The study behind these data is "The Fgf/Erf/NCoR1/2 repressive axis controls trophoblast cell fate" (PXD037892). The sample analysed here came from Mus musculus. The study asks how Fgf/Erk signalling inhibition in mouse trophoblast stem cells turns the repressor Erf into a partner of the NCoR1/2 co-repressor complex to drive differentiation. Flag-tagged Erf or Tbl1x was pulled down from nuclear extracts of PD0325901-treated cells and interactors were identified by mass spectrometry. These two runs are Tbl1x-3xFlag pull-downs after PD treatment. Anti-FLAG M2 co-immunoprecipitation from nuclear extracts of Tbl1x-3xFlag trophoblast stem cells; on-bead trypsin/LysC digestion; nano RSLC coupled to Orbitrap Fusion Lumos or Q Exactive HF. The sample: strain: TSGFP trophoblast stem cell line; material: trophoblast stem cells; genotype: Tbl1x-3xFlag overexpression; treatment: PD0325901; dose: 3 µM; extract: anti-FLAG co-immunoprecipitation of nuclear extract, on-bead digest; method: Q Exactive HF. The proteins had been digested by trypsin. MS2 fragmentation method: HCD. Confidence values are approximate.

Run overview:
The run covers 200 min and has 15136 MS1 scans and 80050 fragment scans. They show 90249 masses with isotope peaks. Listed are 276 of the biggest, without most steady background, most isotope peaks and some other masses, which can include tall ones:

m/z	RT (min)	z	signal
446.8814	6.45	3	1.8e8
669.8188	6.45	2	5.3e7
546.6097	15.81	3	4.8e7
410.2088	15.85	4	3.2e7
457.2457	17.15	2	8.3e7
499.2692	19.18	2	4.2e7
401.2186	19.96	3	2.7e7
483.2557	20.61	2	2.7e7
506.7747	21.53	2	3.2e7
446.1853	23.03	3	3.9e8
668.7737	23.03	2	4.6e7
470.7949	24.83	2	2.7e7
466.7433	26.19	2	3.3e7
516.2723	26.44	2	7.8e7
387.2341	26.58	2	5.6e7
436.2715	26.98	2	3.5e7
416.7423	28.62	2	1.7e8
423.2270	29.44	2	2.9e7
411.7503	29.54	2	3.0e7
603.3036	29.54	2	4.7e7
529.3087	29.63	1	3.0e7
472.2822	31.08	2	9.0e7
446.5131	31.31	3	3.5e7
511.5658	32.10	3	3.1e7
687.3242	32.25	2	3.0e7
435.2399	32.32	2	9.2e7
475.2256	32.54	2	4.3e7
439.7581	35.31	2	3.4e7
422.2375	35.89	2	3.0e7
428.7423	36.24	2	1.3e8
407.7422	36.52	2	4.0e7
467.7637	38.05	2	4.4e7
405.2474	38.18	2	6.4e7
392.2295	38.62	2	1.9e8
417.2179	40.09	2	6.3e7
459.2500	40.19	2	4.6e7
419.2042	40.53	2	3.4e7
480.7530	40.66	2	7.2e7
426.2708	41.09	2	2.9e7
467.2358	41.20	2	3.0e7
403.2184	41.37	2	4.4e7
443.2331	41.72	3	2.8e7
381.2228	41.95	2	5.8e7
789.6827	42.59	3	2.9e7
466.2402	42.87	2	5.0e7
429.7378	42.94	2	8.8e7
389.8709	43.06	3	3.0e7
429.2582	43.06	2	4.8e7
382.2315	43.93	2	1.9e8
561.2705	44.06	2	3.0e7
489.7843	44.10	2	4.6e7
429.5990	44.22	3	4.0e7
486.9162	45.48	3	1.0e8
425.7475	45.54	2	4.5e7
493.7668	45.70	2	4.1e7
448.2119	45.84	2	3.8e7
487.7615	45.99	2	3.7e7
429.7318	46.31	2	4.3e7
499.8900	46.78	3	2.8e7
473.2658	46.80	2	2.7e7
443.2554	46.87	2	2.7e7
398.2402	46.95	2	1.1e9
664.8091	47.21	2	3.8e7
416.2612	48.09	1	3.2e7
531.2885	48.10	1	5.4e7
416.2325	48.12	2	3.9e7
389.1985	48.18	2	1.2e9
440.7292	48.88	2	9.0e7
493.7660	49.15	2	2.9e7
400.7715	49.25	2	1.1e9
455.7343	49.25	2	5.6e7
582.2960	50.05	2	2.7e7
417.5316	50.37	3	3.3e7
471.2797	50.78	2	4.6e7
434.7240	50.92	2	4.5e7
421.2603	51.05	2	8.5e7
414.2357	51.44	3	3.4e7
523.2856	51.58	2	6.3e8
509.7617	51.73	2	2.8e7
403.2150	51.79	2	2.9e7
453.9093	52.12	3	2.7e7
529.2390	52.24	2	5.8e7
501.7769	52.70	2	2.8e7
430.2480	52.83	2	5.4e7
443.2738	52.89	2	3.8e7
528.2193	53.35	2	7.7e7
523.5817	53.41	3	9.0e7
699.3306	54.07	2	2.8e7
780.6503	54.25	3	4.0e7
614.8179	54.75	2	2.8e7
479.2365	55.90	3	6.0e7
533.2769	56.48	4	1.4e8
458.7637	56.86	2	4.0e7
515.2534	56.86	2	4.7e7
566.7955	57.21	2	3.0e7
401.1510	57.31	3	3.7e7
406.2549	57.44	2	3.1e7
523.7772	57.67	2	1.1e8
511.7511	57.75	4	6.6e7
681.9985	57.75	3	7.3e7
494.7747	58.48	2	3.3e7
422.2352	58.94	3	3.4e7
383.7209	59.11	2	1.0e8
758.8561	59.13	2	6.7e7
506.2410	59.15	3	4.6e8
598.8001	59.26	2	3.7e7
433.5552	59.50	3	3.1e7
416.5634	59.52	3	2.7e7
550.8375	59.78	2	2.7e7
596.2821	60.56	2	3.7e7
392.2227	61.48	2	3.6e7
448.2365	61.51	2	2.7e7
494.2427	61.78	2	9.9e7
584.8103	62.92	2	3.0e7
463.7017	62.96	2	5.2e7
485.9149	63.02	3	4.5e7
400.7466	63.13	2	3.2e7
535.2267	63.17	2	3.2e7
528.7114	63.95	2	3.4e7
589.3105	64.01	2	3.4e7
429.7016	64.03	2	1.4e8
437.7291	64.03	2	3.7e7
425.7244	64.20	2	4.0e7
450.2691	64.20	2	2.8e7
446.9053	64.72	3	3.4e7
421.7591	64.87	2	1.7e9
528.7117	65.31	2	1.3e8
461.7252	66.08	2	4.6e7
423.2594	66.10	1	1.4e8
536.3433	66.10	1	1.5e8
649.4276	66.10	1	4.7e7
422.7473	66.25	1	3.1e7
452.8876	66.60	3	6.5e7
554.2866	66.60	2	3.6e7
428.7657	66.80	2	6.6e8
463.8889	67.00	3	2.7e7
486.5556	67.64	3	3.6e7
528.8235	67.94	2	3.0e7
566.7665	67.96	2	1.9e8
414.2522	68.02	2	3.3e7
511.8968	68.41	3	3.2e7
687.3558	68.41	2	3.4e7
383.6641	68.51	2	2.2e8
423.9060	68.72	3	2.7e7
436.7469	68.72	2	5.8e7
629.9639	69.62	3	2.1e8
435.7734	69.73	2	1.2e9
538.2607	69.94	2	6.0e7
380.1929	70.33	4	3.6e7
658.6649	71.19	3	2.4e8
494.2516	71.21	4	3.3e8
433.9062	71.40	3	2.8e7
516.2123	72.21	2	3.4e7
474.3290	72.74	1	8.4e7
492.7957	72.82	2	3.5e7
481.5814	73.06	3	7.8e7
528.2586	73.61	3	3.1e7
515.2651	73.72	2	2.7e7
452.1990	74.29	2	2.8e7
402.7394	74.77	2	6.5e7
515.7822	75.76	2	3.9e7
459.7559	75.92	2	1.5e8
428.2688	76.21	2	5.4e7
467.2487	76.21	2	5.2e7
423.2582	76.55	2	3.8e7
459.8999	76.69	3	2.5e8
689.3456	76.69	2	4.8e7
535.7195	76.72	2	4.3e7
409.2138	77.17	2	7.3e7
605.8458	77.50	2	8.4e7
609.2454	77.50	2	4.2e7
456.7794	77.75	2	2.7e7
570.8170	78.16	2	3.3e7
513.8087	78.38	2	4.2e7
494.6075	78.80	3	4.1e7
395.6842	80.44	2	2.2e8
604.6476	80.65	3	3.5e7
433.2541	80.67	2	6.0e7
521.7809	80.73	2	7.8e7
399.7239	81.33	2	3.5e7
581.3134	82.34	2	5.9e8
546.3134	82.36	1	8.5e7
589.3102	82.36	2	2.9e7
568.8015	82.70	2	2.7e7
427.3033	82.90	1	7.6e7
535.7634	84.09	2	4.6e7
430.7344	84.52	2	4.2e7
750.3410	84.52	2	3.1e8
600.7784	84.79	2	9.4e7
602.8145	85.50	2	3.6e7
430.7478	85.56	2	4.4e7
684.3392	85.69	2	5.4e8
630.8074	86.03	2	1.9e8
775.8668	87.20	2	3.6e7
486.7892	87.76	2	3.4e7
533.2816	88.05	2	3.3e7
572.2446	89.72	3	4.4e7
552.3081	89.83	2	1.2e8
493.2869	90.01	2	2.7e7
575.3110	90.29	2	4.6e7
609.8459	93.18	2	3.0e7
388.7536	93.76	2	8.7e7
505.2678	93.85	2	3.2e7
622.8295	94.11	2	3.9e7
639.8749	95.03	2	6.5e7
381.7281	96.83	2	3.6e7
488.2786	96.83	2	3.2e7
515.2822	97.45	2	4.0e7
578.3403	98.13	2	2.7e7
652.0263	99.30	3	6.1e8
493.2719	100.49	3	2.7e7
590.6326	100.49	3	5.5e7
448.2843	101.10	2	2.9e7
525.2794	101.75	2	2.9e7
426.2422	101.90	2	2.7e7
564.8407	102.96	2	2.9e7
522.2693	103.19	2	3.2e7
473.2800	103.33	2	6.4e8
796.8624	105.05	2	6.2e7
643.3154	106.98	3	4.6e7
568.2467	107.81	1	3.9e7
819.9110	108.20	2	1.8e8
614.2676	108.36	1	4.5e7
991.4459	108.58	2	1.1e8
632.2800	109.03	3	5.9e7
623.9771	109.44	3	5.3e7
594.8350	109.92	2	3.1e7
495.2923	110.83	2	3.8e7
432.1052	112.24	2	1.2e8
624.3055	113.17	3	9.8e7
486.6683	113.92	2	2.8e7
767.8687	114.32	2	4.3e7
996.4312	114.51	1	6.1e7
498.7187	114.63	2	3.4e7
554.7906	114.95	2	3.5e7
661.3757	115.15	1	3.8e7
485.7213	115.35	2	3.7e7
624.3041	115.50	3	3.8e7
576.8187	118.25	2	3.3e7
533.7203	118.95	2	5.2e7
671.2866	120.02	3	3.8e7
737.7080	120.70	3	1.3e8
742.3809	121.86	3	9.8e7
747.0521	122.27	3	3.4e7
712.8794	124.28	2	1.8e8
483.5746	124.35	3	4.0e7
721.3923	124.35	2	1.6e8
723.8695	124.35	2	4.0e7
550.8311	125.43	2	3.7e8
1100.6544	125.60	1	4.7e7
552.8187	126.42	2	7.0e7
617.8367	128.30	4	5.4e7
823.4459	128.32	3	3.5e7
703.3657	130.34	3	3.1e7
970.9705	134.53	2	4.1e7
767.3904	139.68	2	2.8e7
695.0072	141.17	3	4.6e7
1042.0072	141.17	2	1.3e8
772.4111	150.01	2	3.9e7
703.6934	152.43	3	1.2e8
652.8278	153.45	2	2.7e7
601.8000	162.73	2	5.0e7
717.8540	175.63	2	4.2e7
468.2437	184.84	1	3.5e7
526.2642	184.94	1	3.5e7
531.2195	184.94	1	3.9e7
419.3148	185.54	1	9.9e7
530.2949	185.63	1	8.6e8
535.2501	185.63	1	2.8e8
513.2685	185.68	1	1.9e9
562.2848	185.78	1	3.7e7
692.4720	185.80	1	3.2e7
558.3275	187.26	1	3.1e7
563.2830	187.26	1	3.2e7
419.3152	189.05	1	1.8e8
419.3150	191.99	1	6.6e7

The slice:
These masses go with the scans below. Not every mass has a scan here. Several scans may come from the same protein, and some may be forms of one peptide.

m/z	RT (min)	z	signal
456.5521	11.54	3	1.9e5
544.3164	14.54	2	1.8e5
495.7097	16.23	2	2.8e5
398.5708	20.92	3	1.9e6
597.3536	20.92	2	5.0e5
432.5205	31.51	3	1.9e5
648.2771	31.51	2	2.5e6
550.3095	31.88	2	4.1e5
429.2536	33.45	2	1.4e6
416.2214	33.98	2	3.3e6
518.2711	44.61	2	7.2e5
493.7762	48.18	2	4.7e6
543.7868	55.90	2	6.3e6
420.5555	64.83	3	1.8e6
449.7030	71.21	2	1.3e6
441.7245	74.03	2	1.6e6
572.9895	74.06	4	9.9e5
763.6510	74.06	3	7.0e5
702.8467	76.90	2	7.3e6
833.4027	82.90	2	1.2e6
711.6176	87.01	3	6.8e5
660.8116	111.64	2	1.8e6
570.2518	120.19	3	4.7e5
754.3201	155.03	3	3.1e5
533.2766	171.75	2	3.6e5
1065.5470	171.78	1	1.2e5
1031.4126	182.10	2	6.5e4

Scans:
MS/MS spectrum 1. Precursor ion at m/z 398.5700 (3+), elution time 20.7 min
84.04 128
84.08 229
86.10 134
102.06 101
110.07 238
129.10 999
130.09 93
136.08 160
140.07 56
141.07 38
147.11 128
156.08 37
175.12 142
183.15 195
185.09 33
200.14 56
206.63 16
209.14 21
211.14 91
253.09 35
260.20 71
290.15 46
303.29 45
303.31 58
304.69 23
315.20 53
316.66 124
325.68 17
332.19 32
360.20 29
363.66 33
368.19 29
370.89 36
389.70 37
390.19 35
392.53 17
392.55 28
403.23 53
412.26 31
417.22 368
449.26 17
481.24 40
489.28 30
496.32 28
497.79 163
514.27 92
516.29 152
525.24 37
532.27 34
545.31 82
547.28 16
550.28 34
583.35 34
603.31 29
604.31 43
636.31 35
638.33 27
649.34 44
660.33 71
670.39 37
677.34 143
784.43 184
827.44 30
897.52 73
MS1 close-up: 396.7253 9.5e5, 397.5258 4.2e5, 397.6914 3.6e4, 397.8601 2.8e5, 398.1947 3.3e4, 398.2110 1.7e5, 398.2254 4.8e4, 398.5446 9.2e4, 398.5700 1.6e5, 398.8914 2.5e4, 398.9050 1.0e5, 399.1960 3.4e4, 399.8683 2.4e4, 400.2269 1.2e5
Hits:
1. AKPLNSSHVLK - firm
Annotation: immonium K-NH3 84.08 | immonium L/I 86.10 | immonium H 110.07 | y1-H2O 129.10 | y1-NH3 130.09 | y1 147.11 | b2 200.14 | y2 260.20 | y9+++ 332.19 | y8++ 449.26 | y9-NH3++ 489.28 | y4 496.32 | y9++ 497.79 | y5 583.35 | int(PLNSSH) 636.31 | y6 670.39 | y7 784.43 | y8 897.52

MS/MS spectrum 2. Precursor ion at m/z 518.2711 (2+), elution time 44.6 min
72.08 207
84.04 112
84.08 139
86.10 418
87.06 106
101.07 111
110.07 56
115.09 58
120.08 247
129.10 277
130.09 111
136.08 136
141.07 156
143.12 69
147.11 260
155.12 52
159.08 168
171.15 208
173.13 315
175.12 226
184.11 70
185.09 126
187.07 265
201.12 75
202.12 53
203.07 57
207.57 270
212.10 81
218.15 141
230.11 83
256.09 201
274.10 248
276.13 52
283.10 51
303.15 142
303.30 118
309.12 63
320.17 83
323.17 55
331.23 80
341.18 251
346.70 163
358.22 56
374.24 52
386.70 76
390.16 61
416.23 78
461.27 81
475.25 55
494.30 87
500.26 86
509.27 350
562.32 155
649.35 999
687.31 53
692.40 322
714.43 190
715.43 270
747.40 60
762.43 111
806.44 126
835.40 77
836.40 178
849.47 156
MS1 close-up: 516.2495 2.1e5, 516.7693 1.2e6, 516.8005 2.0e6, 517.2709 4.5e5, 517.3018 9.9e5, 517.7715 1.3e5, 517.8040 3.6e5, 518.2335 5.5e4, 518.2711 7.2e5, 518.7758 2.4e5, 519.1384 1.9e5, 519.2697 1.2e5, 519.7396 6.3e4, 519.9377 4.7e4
Hits:
1. ADSISTSNIK - firm
Annotation: immonium K-NH3 84.08 | immonium L/I 86.10 | immonium N 87.06 | y1-H2O 129.10 | y1-NH3 130.09 | y1 147.11 | a2 159.08 | b2 187.07 | b3-H2O 256.09 | b3 274.10 | y3 374.24 | int(STSN) 390.16 | y8-H2O++ 416.23 | y4 461.27 | y5 562.32 | y6 649.35 | y7 762.43 | y8 849.47

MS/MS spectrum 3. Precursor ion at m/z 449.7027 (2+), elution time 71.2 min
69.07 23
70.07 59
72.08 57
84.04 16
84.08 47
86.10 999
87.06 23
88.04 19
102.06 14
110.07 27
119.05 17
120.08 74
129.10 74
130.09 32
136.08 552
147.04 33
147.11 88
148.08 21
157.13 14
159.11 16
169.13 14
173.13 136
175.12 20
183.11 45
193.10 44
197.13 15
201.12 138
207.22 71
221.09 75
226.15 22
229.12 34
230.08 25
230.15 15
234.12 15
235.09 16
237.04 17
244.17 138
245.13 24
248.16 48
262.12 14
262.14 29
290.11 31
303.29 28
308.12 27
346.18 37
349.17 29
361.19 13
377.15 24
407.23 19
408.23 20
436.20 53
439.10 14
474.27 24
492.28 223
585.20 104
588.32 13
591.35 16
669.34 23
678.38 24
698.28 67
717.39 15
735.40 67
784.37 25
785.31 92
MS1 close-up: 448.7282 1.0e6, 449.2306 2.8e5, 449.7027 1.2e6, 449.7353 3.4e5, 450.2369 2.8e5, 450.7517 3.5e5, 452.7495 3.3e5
Hits:
1. ISIC(mmts)SSDK - firm
Annotation: immonium K-NH3 84.08 | immonium L/I 86.10 | immonium D 88.04 | y1-H2O 129.10 | y1-NH3 130.09 | y1 147.11 | a2 173.13 | b2-H2O 183.11 | b2 201.12 | int(C(mmts)S) 237.04 | y2 262.14 | y3 349.17 | y4 436.20 | int(C(mmts)SSD) 439.10 | y5 585.20 | y6 698.28 | y7 785.31
Probably co-isolated: YGSVPFTK [z=2] - b2 221.09 | y2 248.16 | b3 308.12 | y4 492.28 | y5 591.35 | y6 678.38 | y7 735.40

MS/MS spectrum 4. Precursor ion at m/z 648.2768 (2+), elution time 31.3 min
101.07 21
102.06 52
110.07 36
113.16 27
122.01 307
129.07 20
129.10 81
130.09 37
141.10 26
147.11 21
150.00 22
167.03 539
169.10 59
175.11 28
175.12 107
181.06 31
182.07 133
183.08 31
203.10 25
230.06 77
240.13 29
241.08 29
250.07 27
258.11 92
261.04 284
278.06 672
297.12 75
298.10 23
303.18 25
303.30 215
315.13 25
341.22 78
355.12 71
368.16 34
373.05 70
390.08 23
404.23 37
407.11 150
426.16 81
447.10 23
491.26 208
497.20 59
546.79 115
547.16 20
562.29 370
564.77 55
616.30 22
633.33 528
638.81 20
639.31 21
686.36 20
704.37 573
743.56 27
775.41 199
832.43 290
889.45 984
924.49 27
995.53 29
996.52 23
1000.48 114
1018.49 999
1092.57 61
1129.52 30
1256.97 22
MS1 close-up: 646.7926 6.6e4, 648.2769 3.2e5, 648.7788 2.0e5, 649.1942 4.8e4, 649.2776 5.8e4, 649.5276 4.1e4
Hits:
1. C(mmts)QEGGAAAASTQR - firm
Annotation: immonium Q 101.07 | immonium E 102.06 | a1 122.01 | int(GA) 129.07 | y1 175.12 | a2 250.07 | int(QE) 258.11 | b2-NH3 261.04 | b2 278.06 | int(QEG-H2O) 297.12 | y2 303.18 | int(QEG) 315.13 | b3-NH3 390.08 | y3 404.23 | b3 407.11 | b4-NH3 447.10 | y4 491.26 | y5 562.29 | y12-H2O++ 564.77 | y6-NH3 616.30 | y6 633.33 | y7-H2O 686.36 | y7 704.37 | y8 775.41 | y9 832.43 | y10 889.45 | y11-H2O 1000.48 | y11 1018.49 | y12-NH3 1129.52

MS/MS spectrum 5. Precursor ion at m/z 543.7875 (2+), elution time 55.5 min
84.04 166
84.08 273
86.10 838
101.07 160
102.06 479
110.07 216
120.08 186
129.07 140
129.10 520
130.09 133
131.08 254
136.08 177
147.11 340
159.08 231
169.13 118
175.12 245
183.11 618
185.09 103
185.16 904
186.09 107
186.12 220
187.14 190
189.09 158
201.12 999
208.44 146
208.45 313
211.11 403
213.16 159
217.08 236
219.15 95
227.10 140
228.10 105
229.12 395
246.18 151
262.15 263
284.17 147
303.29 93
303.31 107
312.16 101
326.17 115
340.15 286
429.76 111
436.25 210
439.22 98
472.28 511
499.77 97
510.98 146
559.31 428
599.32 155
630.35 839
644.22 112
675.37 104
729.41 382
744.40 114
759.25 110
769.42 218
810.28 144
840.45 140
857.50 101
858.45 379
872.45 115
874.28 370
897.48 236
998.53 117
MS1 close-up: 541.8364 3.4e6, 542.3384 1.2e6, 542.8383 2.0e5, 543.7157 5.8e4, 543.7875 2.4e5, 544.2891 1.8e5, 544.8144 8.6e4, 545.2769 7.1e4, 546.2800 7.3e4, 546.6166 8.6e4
Hits:
1. EVEVASPEVK - firm
Annotation: immonium E-H2O 84.04 | immonium K-NH3 84.08 | a1 102.06 | y1-H2O 129.10 | y1-NH3 130.09 | y1 147.11 | a2 201.12 | b2-H2O 211.11 | b2 229.12 | y2 246.18 | int(PEV) 326.17 | b3-H2O 340.15 | b4-H2O 439.22 | y4 472.28 | y5 559.31 | y6 630.35 | y7 729.41 | y8-H2O 840.45 | y8 858.45

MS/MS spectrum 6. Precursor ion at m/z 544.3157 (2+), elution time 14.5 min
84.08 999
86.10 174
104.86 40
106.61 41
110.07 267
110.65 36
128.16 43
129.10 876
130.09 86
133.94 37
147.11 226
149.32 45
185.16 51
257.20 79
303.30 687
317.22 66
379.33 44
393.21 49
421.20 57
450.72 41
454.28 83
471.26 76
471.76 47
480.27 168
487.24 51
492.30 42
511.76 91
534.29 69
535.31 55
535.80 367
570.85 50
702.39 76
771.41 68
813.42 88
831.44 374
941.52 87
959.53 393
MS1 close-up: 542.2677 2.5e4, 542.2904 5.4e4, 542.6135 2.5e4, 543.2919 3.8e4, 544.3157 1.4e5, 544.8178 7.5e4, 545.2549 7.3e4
Hits:
1. KKETFHGLK - firm
Annotation: immonium K-NH3 84.08 | immonium L/I 86.10 | immonium H 110.07 | y1-H2O 129.10 | y1-NH3 130.09 | y1 147.11 | b2 257.20 | y3 317.22 | y4 454.28 | b8++ 471.26 | y8-NH3++ 471.76 | y8++ 480.27 | prec-H2O++ 535.31 | prec-NH3++ 535.80 | y6 702.39 | b6 771.41 | y7-H2O 813.42 | y7 831.44 | b8 941.52 | y8 959.53

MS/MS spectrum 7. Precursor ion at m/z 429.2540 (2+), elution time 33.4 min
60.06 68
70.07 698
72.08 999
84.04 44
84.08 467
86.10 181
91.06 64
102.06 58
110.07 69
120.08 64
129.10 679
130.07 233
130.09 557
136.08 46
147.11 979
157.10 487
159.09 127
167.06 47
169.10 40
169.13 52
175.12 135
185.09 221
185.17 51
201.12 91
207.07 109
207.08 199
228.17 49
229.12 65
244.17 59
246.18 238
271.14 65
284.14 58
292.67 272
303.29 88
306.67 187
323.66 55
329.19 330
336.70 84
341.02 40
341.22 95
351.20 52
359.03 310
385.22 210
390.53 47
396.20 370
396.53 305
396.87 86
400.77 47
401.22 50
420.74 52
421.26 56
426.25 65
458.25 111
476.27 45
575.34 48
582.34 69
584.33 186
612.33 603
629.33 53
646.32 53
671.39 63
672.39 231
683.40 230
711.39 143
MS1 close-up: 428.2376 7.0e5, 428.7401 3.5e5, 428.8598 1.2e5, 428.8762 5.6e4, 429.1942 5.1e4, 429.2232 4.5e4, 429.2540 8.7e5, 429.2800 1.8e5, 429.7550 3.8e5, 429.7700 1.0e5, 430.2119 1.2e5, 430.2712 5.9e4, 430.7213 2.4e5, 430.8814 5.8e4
Hits:
1. RTAPWVK - good
Annotation: immonium P 70.07 | immonium V 72.08 | immonium K-NH3 84.08 | y1-H2O 129.10 | y1-NH3 130.09 | y1 147.11 | immonium W 159.09 | int(AP) 169.10 | y2-H2O 228.17 | y2 246.18 | int(PW) 284.14 | b5++ 306.67 | b3 329.19 | y6++ 351.20 | prec-NH3++ 420.74 | b4 426.25 | a5 584.33 | b5 612.33 | a6 683.40 | b6 711.39

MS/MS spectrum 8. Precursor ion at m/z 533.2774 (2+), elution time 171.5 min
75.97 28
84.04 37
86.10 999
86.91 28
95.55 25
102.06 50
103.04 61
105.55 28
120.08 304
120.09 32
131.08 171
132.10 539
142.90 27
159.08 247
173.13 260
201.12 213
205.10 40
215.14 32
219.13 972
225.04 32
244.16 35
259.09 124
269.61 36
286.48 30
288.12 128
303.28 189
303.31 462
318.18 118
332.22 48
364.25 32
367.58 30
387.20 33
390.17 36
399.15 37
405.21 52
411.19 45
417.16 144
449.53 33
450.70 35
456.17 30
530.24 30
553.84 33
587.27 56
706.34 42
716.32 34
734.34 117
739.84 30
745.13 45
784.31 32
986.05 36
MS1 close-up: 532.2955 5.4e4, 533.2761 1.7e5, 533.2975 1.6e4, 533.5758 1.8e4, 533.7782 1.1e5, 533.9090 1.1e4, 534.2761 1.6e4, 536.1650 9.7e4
Hits:
1. SAEEIGFISL - firm
Annotation: immonium E-H2O 84.04 | immonium L/I 86.10 | immonium E 102.06 | immonium F 120.08 | a2 131.08 | y1 132.10 | b2 159.08 | y2-H2O 201.12 | int(GF) 205.10 | y2 219.13 | int(EE) 259.09 | b3 288.12 | int(IGF) 318.18 | y3 332.22 | b4-H2O 399.15 | int(GFIS) 405.21 | b4 417.16 | b5 530.24 | b6 587.27 | a7 706.34 | b7-H2O 716.32 | b7 734.34

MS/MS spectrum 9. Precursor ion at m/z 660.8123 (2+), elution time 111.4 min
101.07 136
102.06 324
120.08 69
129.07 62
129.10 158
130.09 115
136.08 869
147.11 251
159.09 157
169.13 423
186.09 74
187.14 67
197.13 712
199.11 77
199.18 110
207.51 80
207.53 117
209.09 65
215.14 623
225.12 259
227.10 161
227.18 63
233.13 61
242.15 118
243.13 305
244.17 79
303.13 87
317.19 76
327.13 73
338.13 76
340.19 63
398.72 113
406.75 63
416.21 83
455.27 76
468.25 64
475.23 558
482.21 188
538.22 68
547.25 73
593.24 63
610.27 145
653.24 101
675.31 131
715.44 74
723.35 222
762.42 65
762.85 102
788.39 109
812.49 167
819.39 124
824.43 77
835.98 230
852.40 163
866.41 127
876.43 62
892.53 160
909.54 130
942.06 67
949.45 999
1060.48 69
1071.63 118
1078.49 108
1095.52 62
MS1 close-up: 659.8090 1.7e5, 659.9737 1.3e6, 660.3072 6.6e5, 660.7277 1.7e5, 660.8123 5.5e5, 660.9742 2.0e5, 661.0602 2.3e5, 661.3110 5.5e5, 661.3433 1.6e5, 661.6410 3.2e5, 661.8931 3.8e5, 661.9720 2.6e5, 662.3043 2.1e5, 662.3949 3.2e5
Hits:
1. ELEPELQC(mmts)SVK - firm
Annotation: immonium Q 101.07 | a1 102.06 | y1-H2O 129.10 | y1-NH3 130.09 | y1 147.11 | int(EP-CO) 199.11 | int(EP-H2O) 209.09 | a2 215.14 | b2-H2O 225.12 | int(EP) 227.10 | int(LQ) 242.15 | b2 243.13 | int(LEP) 340.19 | int(PELQ) 468.25 | y8++ 475.23 | y4 482.21 | y5-NH3 593.24 | y5 610.27 | y6 723.35 | y7 852.40 | y8 949.45 | y9-H2O 1060.48 | y9 1078.49

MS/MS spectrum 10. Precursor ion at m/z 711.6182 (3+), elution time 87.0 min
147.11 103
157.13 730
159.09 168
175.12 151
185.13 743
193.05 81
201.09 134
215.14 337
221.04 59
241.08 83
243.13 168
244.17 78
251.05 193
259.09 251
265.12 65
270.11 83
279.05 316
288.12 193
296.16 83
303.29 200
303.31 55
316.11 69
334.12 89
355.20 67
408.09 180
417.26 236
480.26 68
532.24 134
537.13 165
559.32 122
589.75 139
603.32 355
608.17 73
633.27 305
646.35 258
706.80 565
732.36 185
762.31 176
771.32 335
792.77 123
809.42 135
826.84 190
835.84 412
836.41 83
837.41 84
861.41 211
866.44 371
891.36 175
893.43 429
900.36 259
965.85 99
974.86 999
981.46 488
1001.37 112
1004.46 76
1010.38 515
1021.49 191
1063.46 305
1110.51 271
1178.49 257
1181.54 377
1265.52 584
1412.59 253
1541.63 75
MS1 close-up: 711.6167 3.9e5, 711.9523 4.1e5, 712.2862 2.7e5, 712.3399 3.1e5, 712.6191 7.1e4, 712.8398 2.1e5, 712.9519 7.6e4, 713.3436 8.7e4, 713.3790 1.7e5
Hits:
1. IAC(mmts)EEEFSDSDEEGEGGRK - firm
Annotation: y1 147.11 | a2 157.13 | b2 185.13 | int(AC(mmts)-CO) 193.05 | int(AC(mmts)) 221.04 | int(EE-H2O) 241.08 | int(C(mmts)E-CO) 251.05 | int(EE) 259.09 | int(C(mmts)E) 279.05 | b3-H2O 316.11 | b3 334.12 | int(C(mmts)EE) 408.09 | y4 417.26 | y10++ 532.24 | int(C(mmts)EEE) 537.13 | y11++ 589.75 | y6 603.32 | y12++ 633.27 | y13++ 706.80 | y7 732.36 | y14-H2O++ 762.31 | y14++ 771.32 | y15-H2O++ 826.84 | y15++ 835.84 | y8 861.41 | y16-H2O++ 891.36 | y16++ 900.36 | y17-H2O++ 965.85 | y17++ 974.86 | y18-H2O++ 1001.37 | y18++ 1010.38 | y10 1063.46 | y11 1178.49 | y12 1265.52 | y13 1412.59 | y14 1541.63

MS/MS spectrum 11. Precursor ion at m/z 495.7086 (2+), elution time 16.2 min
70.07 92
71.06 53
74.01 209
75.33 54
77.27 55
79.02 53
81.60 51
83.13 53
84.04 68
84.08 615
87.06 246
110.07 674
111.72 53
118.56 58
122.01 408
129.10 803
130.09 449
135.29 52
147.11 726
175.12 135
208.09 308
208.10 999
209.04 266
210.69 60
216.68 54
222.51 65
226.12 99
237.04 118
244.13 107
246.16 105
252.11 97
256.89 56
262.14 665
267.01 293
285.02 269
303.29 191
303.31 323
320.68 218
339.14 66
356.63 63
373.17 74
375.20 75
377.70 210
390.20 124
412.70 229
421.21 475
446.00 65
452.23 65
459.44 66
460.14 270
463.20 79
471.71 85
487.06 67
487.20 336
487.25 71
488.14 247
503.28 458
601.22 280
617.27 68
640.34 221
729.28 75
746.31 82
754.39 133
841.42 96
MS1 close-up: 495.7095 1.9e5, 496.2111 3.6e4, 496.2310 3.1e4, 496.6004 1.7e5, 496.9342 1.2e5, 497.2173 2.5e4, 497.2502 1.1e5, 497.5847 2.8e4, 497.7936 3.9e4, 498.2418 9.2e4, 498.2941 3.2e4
Hits:
1. C(mmts)SNHLQDK - firm
Annotation: immonium Q-NH3 84.04 | immonium K-NH3 84.08 | immonium N 87.06 | immonium H 110.07 | a1 122.01 | y1-H2O 129.10 | y1-NH3 130.09 | y1 147.11 | a2 209.04 | b2 237.04 | y2-H2O 244.13 | int(NH) 252.11 | y2 262.14 | y5++ 320.68 | int(SNH) 339.14 | b6-NH3++ 356.63 | y3-NH3 373.17 | y6++ 377.70 | y3 390.20 | y7-NH3++ 412.70 | y7++ 421.21 | int(SNHL) 452.23 | a4 460.14 | prec-NH3++ 487.20 | b4 488.14 | y4 503.28 | b5 601.22 | y5 640.34 | b6 729.28 | y6 754.39 | y7 841.42

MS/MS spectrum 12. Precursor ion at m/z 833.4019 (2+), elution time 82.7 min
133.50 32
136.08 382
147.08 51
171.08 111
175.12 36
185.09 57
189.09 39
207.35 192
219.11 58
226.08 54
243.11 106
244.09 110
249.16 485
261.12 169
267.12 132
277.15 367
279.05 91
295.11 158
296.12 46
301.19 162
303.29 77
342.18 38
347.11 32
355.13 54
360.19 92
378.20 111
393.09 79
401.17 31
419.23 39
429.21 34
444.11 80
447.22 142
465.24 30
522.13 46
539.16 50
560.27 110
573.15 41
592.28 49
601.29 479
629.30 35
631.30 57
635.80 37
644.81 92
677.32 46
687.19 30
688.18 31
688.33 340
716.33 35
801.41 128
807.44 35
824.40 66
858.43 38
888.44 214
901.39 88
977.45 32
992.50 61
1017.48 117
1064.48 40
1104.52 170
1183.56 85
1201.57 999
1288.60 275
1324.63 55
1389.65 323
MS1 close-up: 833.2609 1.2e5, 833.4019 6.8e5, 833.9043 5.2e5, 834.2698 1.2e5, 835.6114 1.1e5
Hits:
1. YLTSPSESLGAGSDGPK - firm
Annotation: immonium Y 136.08 | int(TS-H2O) 171.08 | int(SP) 185.09 | int(TS) 189.09 | a2 249.16 | b2 277.15 | y3 301.19 | b3-H2O 360.19 | b3 378.20 | int(SPSE) 401.17 | b4-H2O 447.22 | b4 465.24 | y6 560.27 | y13-H2O++ 592.28 | y13++ 601.29 | y7 631.30 | y14-H2O++ 635.80 | y14++ 644.81 | y8 688.33 | y9 801.41 | prec-H2O++ 824.40 | y10 888.44 | y11 1017.48 | y12 1104.52 | y13-H2O 1183.56 | y13 1201.57 | y14 1288.60 | y15 1389.65

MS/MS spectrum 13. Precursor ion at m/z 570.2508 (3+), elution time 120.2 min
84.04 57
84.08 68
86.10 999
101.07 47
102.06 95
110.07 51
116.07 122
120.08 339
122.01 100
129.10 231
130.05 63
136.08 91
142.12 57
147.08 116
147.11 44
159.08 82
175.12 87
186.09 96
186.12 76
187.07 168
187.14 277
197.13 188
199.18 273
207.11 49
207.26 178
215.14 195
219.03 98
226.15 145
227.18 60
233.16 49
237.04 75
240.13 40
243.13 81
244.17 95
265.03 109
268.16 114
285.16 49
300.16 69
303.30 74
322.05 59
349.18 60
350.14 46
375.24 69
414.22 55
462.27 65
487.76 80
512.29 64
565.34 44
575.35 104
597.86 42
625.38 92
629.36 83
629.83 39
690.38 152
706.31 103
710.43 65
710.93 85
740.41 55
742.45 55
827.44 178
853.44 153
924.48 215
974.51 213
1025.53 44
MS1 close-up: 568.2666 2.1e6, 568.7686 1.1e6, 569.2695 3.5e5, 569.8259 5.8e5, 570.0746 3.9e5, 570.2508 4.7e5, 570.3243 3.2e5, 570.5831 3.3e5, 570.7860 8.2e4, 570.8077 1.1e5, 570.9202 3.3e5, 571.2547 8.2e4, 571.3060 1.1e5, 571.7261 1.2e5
Hits:
1. C(mmts)DGEANVFSDLHSLR - firm
Annotation: immonium E-H2O 84.04 | immonium L/I 86.10 | immonium E 102.06 | immonium H 110.07 | immonium F 120.08 | a1 122.01 | y1 175.12 | a2 237.04 | b2 265.03 | int(ANV) 285.16 | b3 322.05 | int(FSD) 350.14 | y3 375.24 | y7++ 414.22 | y8++ 487.76 | y4 512.29 | y5 625.38 | y11++ 629.83 | y6 740.41 | y7 827.44 | y8 974.51

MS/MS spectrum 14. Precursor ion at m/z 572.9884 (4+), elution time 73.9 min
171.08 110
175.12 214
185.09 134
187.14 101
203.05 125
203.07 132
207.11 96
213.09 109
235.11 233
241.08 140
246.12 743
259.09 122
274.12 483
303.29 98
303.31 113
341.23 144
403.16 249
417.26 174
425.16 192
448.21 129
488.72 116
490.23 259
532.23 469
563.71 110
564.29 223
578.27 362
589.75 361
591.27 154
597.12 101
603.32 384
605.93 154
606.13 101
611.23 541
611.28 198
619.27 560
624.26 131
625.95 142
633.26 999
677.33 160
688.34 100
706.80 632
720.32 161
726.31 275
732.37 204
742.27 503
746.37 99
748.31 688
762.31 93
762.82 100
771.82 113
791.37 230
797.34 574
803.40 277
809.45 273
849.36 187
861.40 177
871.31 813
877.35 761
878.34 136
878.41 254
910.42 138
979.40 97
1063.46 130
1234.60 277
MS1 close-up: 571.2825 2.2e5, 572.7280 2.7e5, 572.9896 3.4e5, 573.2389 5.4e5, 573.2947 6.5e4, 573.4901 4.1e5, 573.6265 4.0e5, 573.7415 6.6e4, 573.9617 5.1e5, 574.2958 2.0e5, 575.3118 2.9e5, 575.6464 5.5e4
Against scan 10, this peptide measures about 156.09 Da heavier. Recurring here: scan 10's y6, y7, y8, y10, y10++, y11++, y12++ and y13++. Shifted by that mass: scan 10's b2 to 341.23 (b3 here), b3 to 490.23 (b4 here).
Hits:
1. RIAC(mmts)EEEFSDSDEEGEGGRK - firm
Annotation: b3 341.23 | y4 417.26 | y9++ 488.72 | b4 490.23 | y10++ 532.23 | y11++ 589.75 | a5 591.27 | y6 603.32 | b5 619.27 | y12-H2O++ 624.26 | y12++ 633.26 | y13++ 706.80 | y7 732.37 | b6 748.31 | y14-H2O++ 762.31 | y14-H2O++ 13C 762.82 | a7 849.36 | y8 861.40 | b7 877.35 | y10 1063.46

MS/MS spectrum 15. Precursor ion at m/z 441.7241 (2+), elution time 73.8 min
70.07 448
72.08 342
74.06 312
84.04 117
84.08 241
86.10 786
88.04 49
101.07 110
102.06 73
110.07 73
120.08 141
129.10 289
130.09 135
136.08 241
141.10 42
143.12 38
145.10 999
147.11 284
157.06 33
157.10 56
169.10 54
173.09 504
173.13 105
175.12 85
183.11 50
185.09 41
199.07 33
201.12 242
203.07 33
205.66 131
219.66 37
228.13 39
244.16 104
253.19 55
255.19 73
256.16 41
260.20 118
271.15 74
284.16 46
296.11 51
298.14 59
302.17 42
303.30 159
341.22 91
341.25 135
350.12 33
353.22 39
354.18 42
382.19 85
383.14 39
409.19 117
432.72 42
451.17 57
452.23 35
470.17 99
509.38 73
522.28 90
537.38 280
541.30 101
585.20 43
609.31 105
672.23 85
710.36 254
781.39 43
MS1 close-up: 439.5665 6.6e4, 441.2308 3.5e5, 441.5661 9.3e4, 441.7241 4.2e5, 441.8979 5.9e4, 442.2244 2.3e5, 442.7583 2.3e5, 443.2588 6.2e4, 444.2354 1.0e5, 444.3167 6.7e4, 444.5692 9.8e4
Hits:
1. TATSLC(mmts)LK - firm
Annotation: a1 74.06 | immonium K-NH3 84.08 | immonium L/I 86.10 | y1-H2O 129.10 | y1-NH3 130.09 | a2 145.10 | y1 147.11 | b2 173.09 | int(SL-CO) 173.13 | int(SL-H2O) 183.11 | int(SL) 201.12 | y2 260.20 | int(TSL-H2O) 284.16 | int(TSL) 302.17 | int(SLC(mmts)) 350.12 | y7-H2O++ 382.19 | y3 409.19 | prec-H2O++ 432.72 | int(TSLC(mmts)) 451.17 | y4 522.28 | y5 609.31 | y6 710.36 | y7 781.39

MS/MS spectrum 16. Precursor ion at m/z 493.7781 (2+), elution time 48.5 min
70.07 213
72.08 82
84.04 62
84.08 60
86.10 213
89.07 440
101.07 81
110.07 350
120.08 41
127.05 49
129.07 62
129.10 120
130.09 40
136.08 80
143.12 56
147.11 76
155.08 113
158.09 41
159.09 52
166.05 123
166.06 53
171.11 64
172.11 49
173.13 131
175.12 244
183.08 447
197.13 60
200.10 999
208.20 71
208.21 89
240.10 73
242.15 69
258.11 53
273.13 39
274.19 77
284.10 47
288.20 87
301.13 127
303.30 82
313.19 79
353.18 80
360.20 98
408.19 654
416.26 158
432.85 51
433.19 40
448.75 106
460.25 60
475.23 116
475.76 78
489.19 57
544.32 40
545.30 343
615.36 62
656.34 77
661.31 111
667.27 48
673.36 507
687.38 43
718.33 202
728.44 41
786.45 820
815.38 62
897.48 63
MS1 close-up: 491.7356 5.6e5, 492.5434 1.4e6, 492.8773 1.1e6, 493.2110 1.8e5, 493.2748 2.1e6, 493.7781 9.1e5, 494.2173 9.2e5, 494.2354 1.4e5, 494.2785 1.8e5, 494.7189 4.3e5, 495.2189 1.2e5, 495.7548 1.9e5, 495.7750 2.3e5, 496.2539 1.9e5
Hits:
1. AQLQEQLR via the M+1 peak - good
Annotation: immonium E-H2O 84.04 | immonium L/I 86.10 | immonium Q 101.07 | y1-NH3 158.09 | a2 172.11 | y1 175.12 | b2-NH3 183.08 | b2 200.10 | int(QE-H2O) 240.10 | int(QL) 242.15 | int(QE) 258.11 | y2 288.20 | b3 313.19 | y3 416.26 | y7-H2O++ 448.75 | y4 545.30 | y5-NH3 656.34 | y5 673.36 | y6 786.45 | y7-NH3 897.48

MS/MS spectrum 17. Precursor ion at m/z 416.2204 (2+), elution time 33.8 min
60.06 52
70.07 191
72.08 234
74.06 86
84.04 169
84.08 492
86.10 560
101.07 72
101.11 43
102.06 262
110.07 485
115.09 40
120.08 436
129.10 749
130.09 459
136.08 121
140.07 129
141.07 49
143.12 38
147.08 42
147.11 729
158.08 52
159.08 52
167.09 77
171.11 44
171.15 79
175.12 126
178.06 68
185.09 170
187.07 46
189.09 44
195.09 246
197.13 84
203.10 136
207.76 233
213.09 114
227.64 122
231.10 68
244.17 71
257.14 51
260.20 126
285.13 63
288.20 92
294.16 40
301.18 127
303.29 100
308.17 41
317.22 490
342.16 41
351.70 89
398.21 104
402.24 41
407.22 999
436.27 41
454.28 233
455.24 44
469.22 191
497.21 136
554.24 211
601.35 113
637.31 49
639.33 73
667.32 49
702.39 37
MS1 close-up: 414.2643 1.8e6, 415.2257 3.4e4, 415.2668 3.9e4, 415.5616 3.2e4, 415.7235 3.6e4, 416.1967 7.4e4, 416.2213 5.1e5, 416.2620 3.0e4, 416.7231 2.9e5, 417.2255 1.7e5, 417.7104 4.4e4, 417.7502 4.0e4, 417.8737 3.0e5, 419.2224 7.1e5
Against scan 6, the neutral mass is about 256.19 Da lighter. The peaks in common include scan 6's y1, y3, y4 and y6.
Hits:
1. ETFHGLK - firm
Annotation: immonium T 74.06 | immonium E-H2O 84.04 | immonium K-NH3 84.08 | immonium L/I 86.10 | immonium K 101.11 | a1 102.06 | immonium H 110.07 | immonium F 120.08 | y1-H2O 129.10 | y1-NH3 130.09 | int(GL-CO) 143.12 | y1 147.11 | int(HG-CO) 167.09 | int(GL) 171.11 | int(HG) 195.09 | a2 203.10 | b2-H2O 213.09 | y4++ 227.64 | b2 231.10 | int(FH-CO) 257.14 | y2 260.20 | int(FH) 285.13 | y5++ 301.18 | int(HGL) 308.17 | y3 317.22 | int(FHG) 342.16 | y6++ 351.70 | prec-H2O++ 407.22 | y4-H2O 436.27 | y4 454.28 | int(FHGL) 455.24 | b4-H2O 497.21 | b5-H2O 554.24 | y5 601.35 | b6-H2O 667.32 | y6 702.39

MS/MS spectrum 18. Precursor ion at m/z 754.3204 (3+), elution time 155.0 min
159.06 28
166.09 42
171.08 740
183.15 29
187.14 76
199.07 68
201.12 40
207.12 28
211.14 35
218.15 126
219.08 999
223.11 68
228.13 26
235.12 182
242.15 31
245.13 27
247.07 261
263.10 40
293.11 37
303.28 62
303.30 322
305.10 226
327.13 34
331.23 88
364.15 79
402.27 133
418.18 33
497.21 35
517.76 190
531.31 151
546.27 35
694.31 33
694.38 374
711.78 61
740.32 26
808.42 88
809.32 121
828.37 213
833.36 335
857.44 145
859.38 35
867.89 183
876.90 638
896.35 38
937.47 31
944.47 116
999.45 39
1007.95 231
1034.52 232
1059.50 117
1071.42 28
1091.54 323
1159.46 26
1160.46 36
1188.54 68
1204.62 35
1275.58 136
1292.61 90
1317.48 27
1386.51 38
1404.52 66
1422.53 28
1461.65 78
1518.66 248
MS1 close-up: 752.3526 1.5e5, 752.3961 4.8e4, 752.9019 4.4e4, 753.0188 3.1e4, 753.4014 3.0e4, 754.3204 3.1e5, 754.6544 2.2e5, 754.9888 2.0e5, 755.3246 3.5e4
Hits:
1. DMFDPHGWSEDSYYEALAK - firm
Annotation: y2-NH3 201.12 | int(PH-CO) 207.12 | y2 218.15 | a2 219.08 | int(PH) 235.12 | b2 247.07 | int(FD) 263.10 | int(YE) 293.11 | int(YY) 327.13 | y3 331.23 | int(YEA) 364.15 | y4 402.27 | int(FDPH) 497.21 | y5 531.31 | y6 694.38 | y14++ 828.37 | y7 857.44 | y15-H2O++ 867.89 | y15++ 876.90 | y8 944.47 | y17++ 1007.95 | y9 1059.50 | y10 1188.54 | y11 1275.58 | b11 1317.48 | b12-H2O 1386.51 | b12 1404.52 | y12 1461.65 | y13 1518.66

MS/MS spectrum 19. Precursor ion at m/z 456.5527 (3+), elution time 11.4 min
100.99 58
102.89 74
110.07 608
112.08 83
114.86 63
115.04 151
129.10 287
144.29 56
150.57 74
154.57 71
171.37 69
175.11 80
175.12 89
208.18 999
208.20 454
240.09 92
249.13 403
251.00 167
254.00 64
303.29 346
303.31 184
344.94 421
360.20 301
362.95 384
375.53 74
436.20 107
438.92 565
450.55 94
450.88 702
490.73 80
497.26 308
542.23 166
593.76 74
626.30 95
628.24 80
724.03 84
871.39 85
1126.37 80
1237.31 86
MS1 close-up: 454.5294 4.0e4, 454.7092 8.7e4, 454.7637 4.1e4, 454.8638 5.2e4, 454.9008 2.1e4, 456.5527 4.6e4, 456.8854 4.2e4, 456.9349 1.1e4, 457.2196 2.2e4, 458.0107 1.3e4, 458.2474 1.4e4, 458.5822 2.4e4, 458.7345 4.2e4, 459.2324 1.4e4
Hits:
1. KRPC(mmts)GPGEHGQR - good
Annotation: immonium H 110.07 | y1 175.12 | y4++ 249.13 | y3 360.20 | b8++ 436.20 | prec-H2O+++ 450.55 | prec-NH3+++ 450.88 | y4 497.26 | y10++ 542.23 | y5 626.30 | b8 871.39

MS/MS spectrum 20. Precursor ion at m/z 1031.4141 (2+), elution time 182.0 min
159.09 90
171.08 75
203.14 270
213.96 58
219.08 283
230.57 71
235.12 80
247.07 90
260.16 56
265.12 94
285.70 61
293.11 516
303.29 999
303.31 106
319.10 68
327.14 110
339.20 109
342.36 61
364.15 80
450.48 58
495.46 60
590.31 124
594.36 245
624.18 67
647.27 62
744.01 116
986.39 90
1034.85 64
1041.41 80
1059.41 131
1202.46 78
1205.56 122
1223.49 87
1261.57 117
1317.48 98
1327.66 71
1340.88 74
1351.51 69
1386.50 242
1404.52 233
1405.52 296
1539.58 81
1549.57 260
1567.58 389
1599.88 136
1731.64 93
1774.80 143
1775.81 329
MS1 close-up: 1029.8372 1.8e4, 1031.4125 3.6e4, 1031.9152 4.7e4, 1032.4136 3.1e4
Against scan 18, the neutral mass is about 199.13 Da lighter. The peaks in common include that scan's b2, b11 and b12. Shifted by that mass: scan 18's y4 to 203.14 (y2 here).
Hits:
1. DMFDPHGWSEDSYYEAL - good
Annotation: immonium W 159.09 | y2 203.14 | a2 219.08 | b2 247.07 | int(YEA) 364.15 | b8 986.39 | b10 1202.46 | b11 1317.48 | b12-H2O 1386.50 | b12 1404.52 | b12 13C 1405.52 | a13 1539.58 | b13-H2O 1549.57 | b13 1567.58

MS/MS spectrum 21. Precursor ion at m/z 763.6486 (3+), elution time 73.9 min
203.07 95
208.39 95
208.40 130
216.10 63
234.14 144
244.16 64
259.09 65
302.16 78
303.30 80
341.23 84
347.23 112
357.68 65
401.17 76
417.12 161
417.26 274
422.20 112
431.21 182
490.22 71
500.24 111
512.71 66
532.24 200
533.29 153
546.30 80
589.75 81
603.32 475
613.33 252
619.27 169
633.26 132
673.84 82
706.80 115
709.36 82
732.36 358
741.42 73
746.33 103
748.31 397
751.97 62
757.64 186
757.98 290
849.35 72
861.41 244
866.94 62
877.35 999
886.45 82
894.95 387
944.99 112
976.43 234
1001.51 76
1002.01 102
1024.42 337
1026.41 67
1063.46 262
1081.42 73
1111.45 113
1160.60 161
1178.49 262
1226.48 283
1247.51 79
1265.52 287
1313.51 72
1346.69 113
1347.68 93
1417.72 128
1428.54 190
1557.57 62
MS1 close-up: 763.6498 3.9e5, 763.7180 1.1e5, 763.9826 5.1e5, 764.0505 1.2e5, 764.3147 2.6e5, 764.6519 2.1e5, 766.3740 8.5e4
The same neutral mass as scan 14, in a different charge state and at about the same time. The peaks in common include that scan's y6, y7, y8, y10, y10++, y11++, y12++ and y13++.
Hits:
1. RIAC(mmts)EEEFSDSDEEGEGGRK - firm
Annotation: int(SD) 203.07 | int(EE) 259.09 | y6++ 302.16 | b3 341.23 | y7-H2O++ 357.68 | y4 417.26 | y8-H2O++ 422.20 | y8++ 431.21 | b4 490.22 | b8++ 512.71 | y10++ 532.24 | y5 546.30 | y11++ 589.75 | y6 603.32 | b5 619.27 | y12++ 633.26 | y13++ 706.80 | y7 732.36 | b6 748.31 | prec-H2O+++ 757.64 | prec-NH3+++ 757.98 | a7 849.35 | y8 861.41 | b7 877.35 | y9 976.43 | b8 1024.42 | y10 1063.46 | b9 1111.45 | y11 1178.49 | b10 1226.48 | y12-H2O 1247.51 | y12 1265.52 | b11 1313.51 | b12 1428.54 | b13 1557.57

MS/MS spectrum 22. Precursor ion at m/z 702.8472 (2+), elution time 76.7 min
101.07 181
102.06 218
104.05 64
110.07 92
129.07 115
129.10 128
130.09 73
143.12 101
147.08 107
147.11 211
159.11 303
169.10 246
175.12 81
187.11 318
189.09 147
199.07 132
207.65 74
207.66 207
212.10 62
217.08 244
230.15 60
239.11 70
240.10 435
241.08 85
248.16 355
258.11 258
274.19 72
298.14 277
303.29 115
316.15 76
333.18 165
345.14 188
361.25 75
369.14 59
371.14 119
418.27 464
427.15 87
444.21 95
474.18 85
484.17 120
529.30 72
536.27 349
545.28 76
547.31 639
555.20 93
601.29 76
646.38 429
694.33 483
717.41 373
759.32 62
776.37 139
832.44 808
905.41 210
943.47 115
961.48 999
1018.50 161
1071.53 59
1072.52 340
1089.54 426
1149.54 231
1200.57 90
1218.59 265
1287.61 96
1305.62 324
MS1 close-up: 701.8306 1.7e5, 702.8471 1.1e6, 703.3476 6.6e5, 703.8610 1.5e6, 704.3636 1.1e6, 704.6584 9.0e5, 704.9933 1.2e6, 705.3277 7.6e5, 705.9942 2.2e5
Hits:
1. VSEQEDAVEGLTK - firm
Annotation: immonium Q 101.07 | immonium E 102.06 | y1-H2O 129.10 | y1-NH3 130.09 | y1 147.11 | a2 159.11 | b2-H2O 169.10 | b2 187.11 | int(SE-CO) 189.09 | int(SE-H2O) 199.07 | int(SE) 217.08 | y2-H2O 230.15 | int(EQ-H2O) 240.10 | y2 248.16 | int(EQ) 258.11 | b3-H2O 298.14 | b3 316.15 | int(SEQ) 345.14 | y3 361.25 | y4 418.27 | b4 444.21 | int(SEQE) 474.18 | y5-H2O 529.30 | y10-H2O++ 536.27 | y10++ 545.28 | y5 547.31 | y11-NH3++ 601.29 | y6 646.38 | prec-NH3++ 694.33 | y7 717.41 | b7 759.32 | y8 832.44 | y9-H2O 943.47 | y9 961.48 | y10-H2O 1071.53 | y10-NH3 1072.52 | y10 1089.54 | y11-H2O 1200.57 | y11 1218.59 | y12-H2O 1287.61 | y12 1305.62

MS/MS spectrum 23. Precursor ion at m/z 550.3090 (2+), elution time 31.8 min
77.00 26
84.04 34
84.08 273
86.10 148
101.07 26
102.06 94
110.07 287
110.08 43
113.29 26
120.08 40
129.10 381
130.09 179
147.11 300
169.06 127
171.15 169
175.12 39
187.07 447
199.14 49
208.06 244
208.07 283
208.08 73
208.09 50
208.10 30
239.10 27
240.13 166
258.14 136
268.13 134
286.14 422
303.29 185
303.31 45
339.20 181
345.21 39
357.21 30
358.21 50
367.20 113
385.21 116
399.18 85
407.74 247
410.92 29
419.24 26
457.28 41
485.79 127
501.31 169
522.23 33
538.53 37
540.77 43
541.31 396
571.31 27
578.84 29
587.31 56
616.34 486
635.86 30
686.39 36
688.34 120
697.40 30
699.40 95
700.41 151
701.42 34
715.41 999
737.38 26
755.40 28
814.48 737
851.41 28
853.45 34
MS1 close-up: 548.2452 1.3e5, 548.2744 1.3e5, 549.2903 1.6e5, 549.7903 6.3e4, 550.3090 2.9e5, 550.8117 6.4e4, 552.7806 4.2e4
Hits:
1. EGVVVDRPTK - firm
Annotation: immonium E-H2O 84.04 | immonium K-NH3 84.08 | a1 102.06 | y1-H2O 129.10 | y1-NH3 130.09 | y1 147.11 | b2-H2O 169.06 | int(VV-CO) 171.15 | b2 187.07 | int(VV) 199.14 | a3 258.14 | b3-H2O 268.13 | b3 286.14 | y3 345.21 | a4 357.21 | y6++ 358.21 | b4-H2O 367.20 | b4 385.21 | y7++ 407.74 | y8++ 457.28 | y9++ 485.79 | y4 501.31 | prec-H2O++ 541.31 | y5 616.34 | y6-H2O 697.40 | y6 715.41 | b7 755.40 | y7 814.48

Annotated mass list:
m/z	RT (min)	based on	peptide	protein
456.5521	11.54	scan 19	KRPC(mmts)GPGEHGQR	Spout1
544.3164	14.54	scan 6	KKETFHGLK	L1td1
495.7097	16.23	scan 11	C(mmts)SNHLQDK	Sap30bp
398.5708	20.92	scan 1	AKPLNSSHVLK	L1td1
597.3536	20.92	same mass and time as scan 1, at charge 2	AKPLNSSHVLK	L1td1
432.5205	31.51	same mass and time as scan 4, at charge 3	C(mmts)QEGGAAAASTQR	L1td1
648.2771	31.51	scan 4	C(mmts)QEGGAAAASTQR	L1td1
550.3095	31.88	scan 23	EGVVVDRPTK	Spout1
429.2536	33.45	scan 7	RTAPWVK	L1td1
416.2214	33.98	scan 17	ETFHGLK	L1td1
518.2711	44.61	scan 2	ADSISTSNIK	Ncbp3
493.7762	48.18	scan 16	AQLQEQLR via the M+1 peak	Numa1
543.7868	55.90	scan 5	EVEVASPEVK	L1td1
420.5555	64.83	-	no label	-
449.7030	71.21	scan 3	ISIC(mmts)SSDK	Hdac1
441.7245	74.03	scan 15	TATSLC(mmts)LK	L1td1
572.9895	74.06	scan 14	RIAC(mmts)EEEFSDSDEEGEGGRK	Hdac1
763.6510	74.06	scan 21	RIAC(mmts)EEEFSDSDEEGEGGRK	Hdac1
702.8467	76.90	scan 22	VSEQEDAVEGLTK	L1td1
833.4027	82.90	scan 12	YLTSPSESLGAGSDGPK	L1td1
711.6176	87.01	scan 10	IAC(mmts)EEEFSDSDEEGEGGRK	Hdac1
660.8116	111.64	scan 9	ELEPELQC(mmts)SVK	L1td1
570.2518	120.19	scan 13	C(mmts)DGEANVFSDLHSLR	L1td1
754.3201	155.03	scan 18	DMFDPHGWSEDSYYEALAK	Sap30bp
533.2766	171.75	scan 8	SAEEIGFISL	L1td1
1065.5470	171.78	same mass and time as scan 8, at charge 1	SAEEIGFISL	L1td1
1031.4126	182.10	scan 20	DMFDPHGWSEDSYYEAL	Sap30bp

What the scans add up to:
- Scans 1, 4, 5, 6, 7, 8, 9, 12, 13, 15, 17 and 22: 12 peptides of LINE-1 type transposase domain-containing protein 1 (L1td1, Q587J6). These scans cover residues 27-34, 75-81, 131-141, 231-241, 246-260, 318-327, 394-403, 423-431, 450-462, 471-487 and 582-594 of its 782 residues.
- Scans 3, 10, 14 and 21: 3 peptides of Histone deacetylase 1 (Hdac1, O09106). These scans cover residues 405-432 of its 482 residues.
- Scans 11, 18 and 20: 3 peptides of SAP30-binding protein (Sap30bp, Q02614). These scans cover residues 127-134 and 184-202 of its 308 residues.
- Scans 19 and 23: 2 peptides of 28S rRNA (uridine-N(3))-methyltransferase (Spout1, Q3UHX9). These scans cover residues 7-18 and 192-201 of its 385 residues.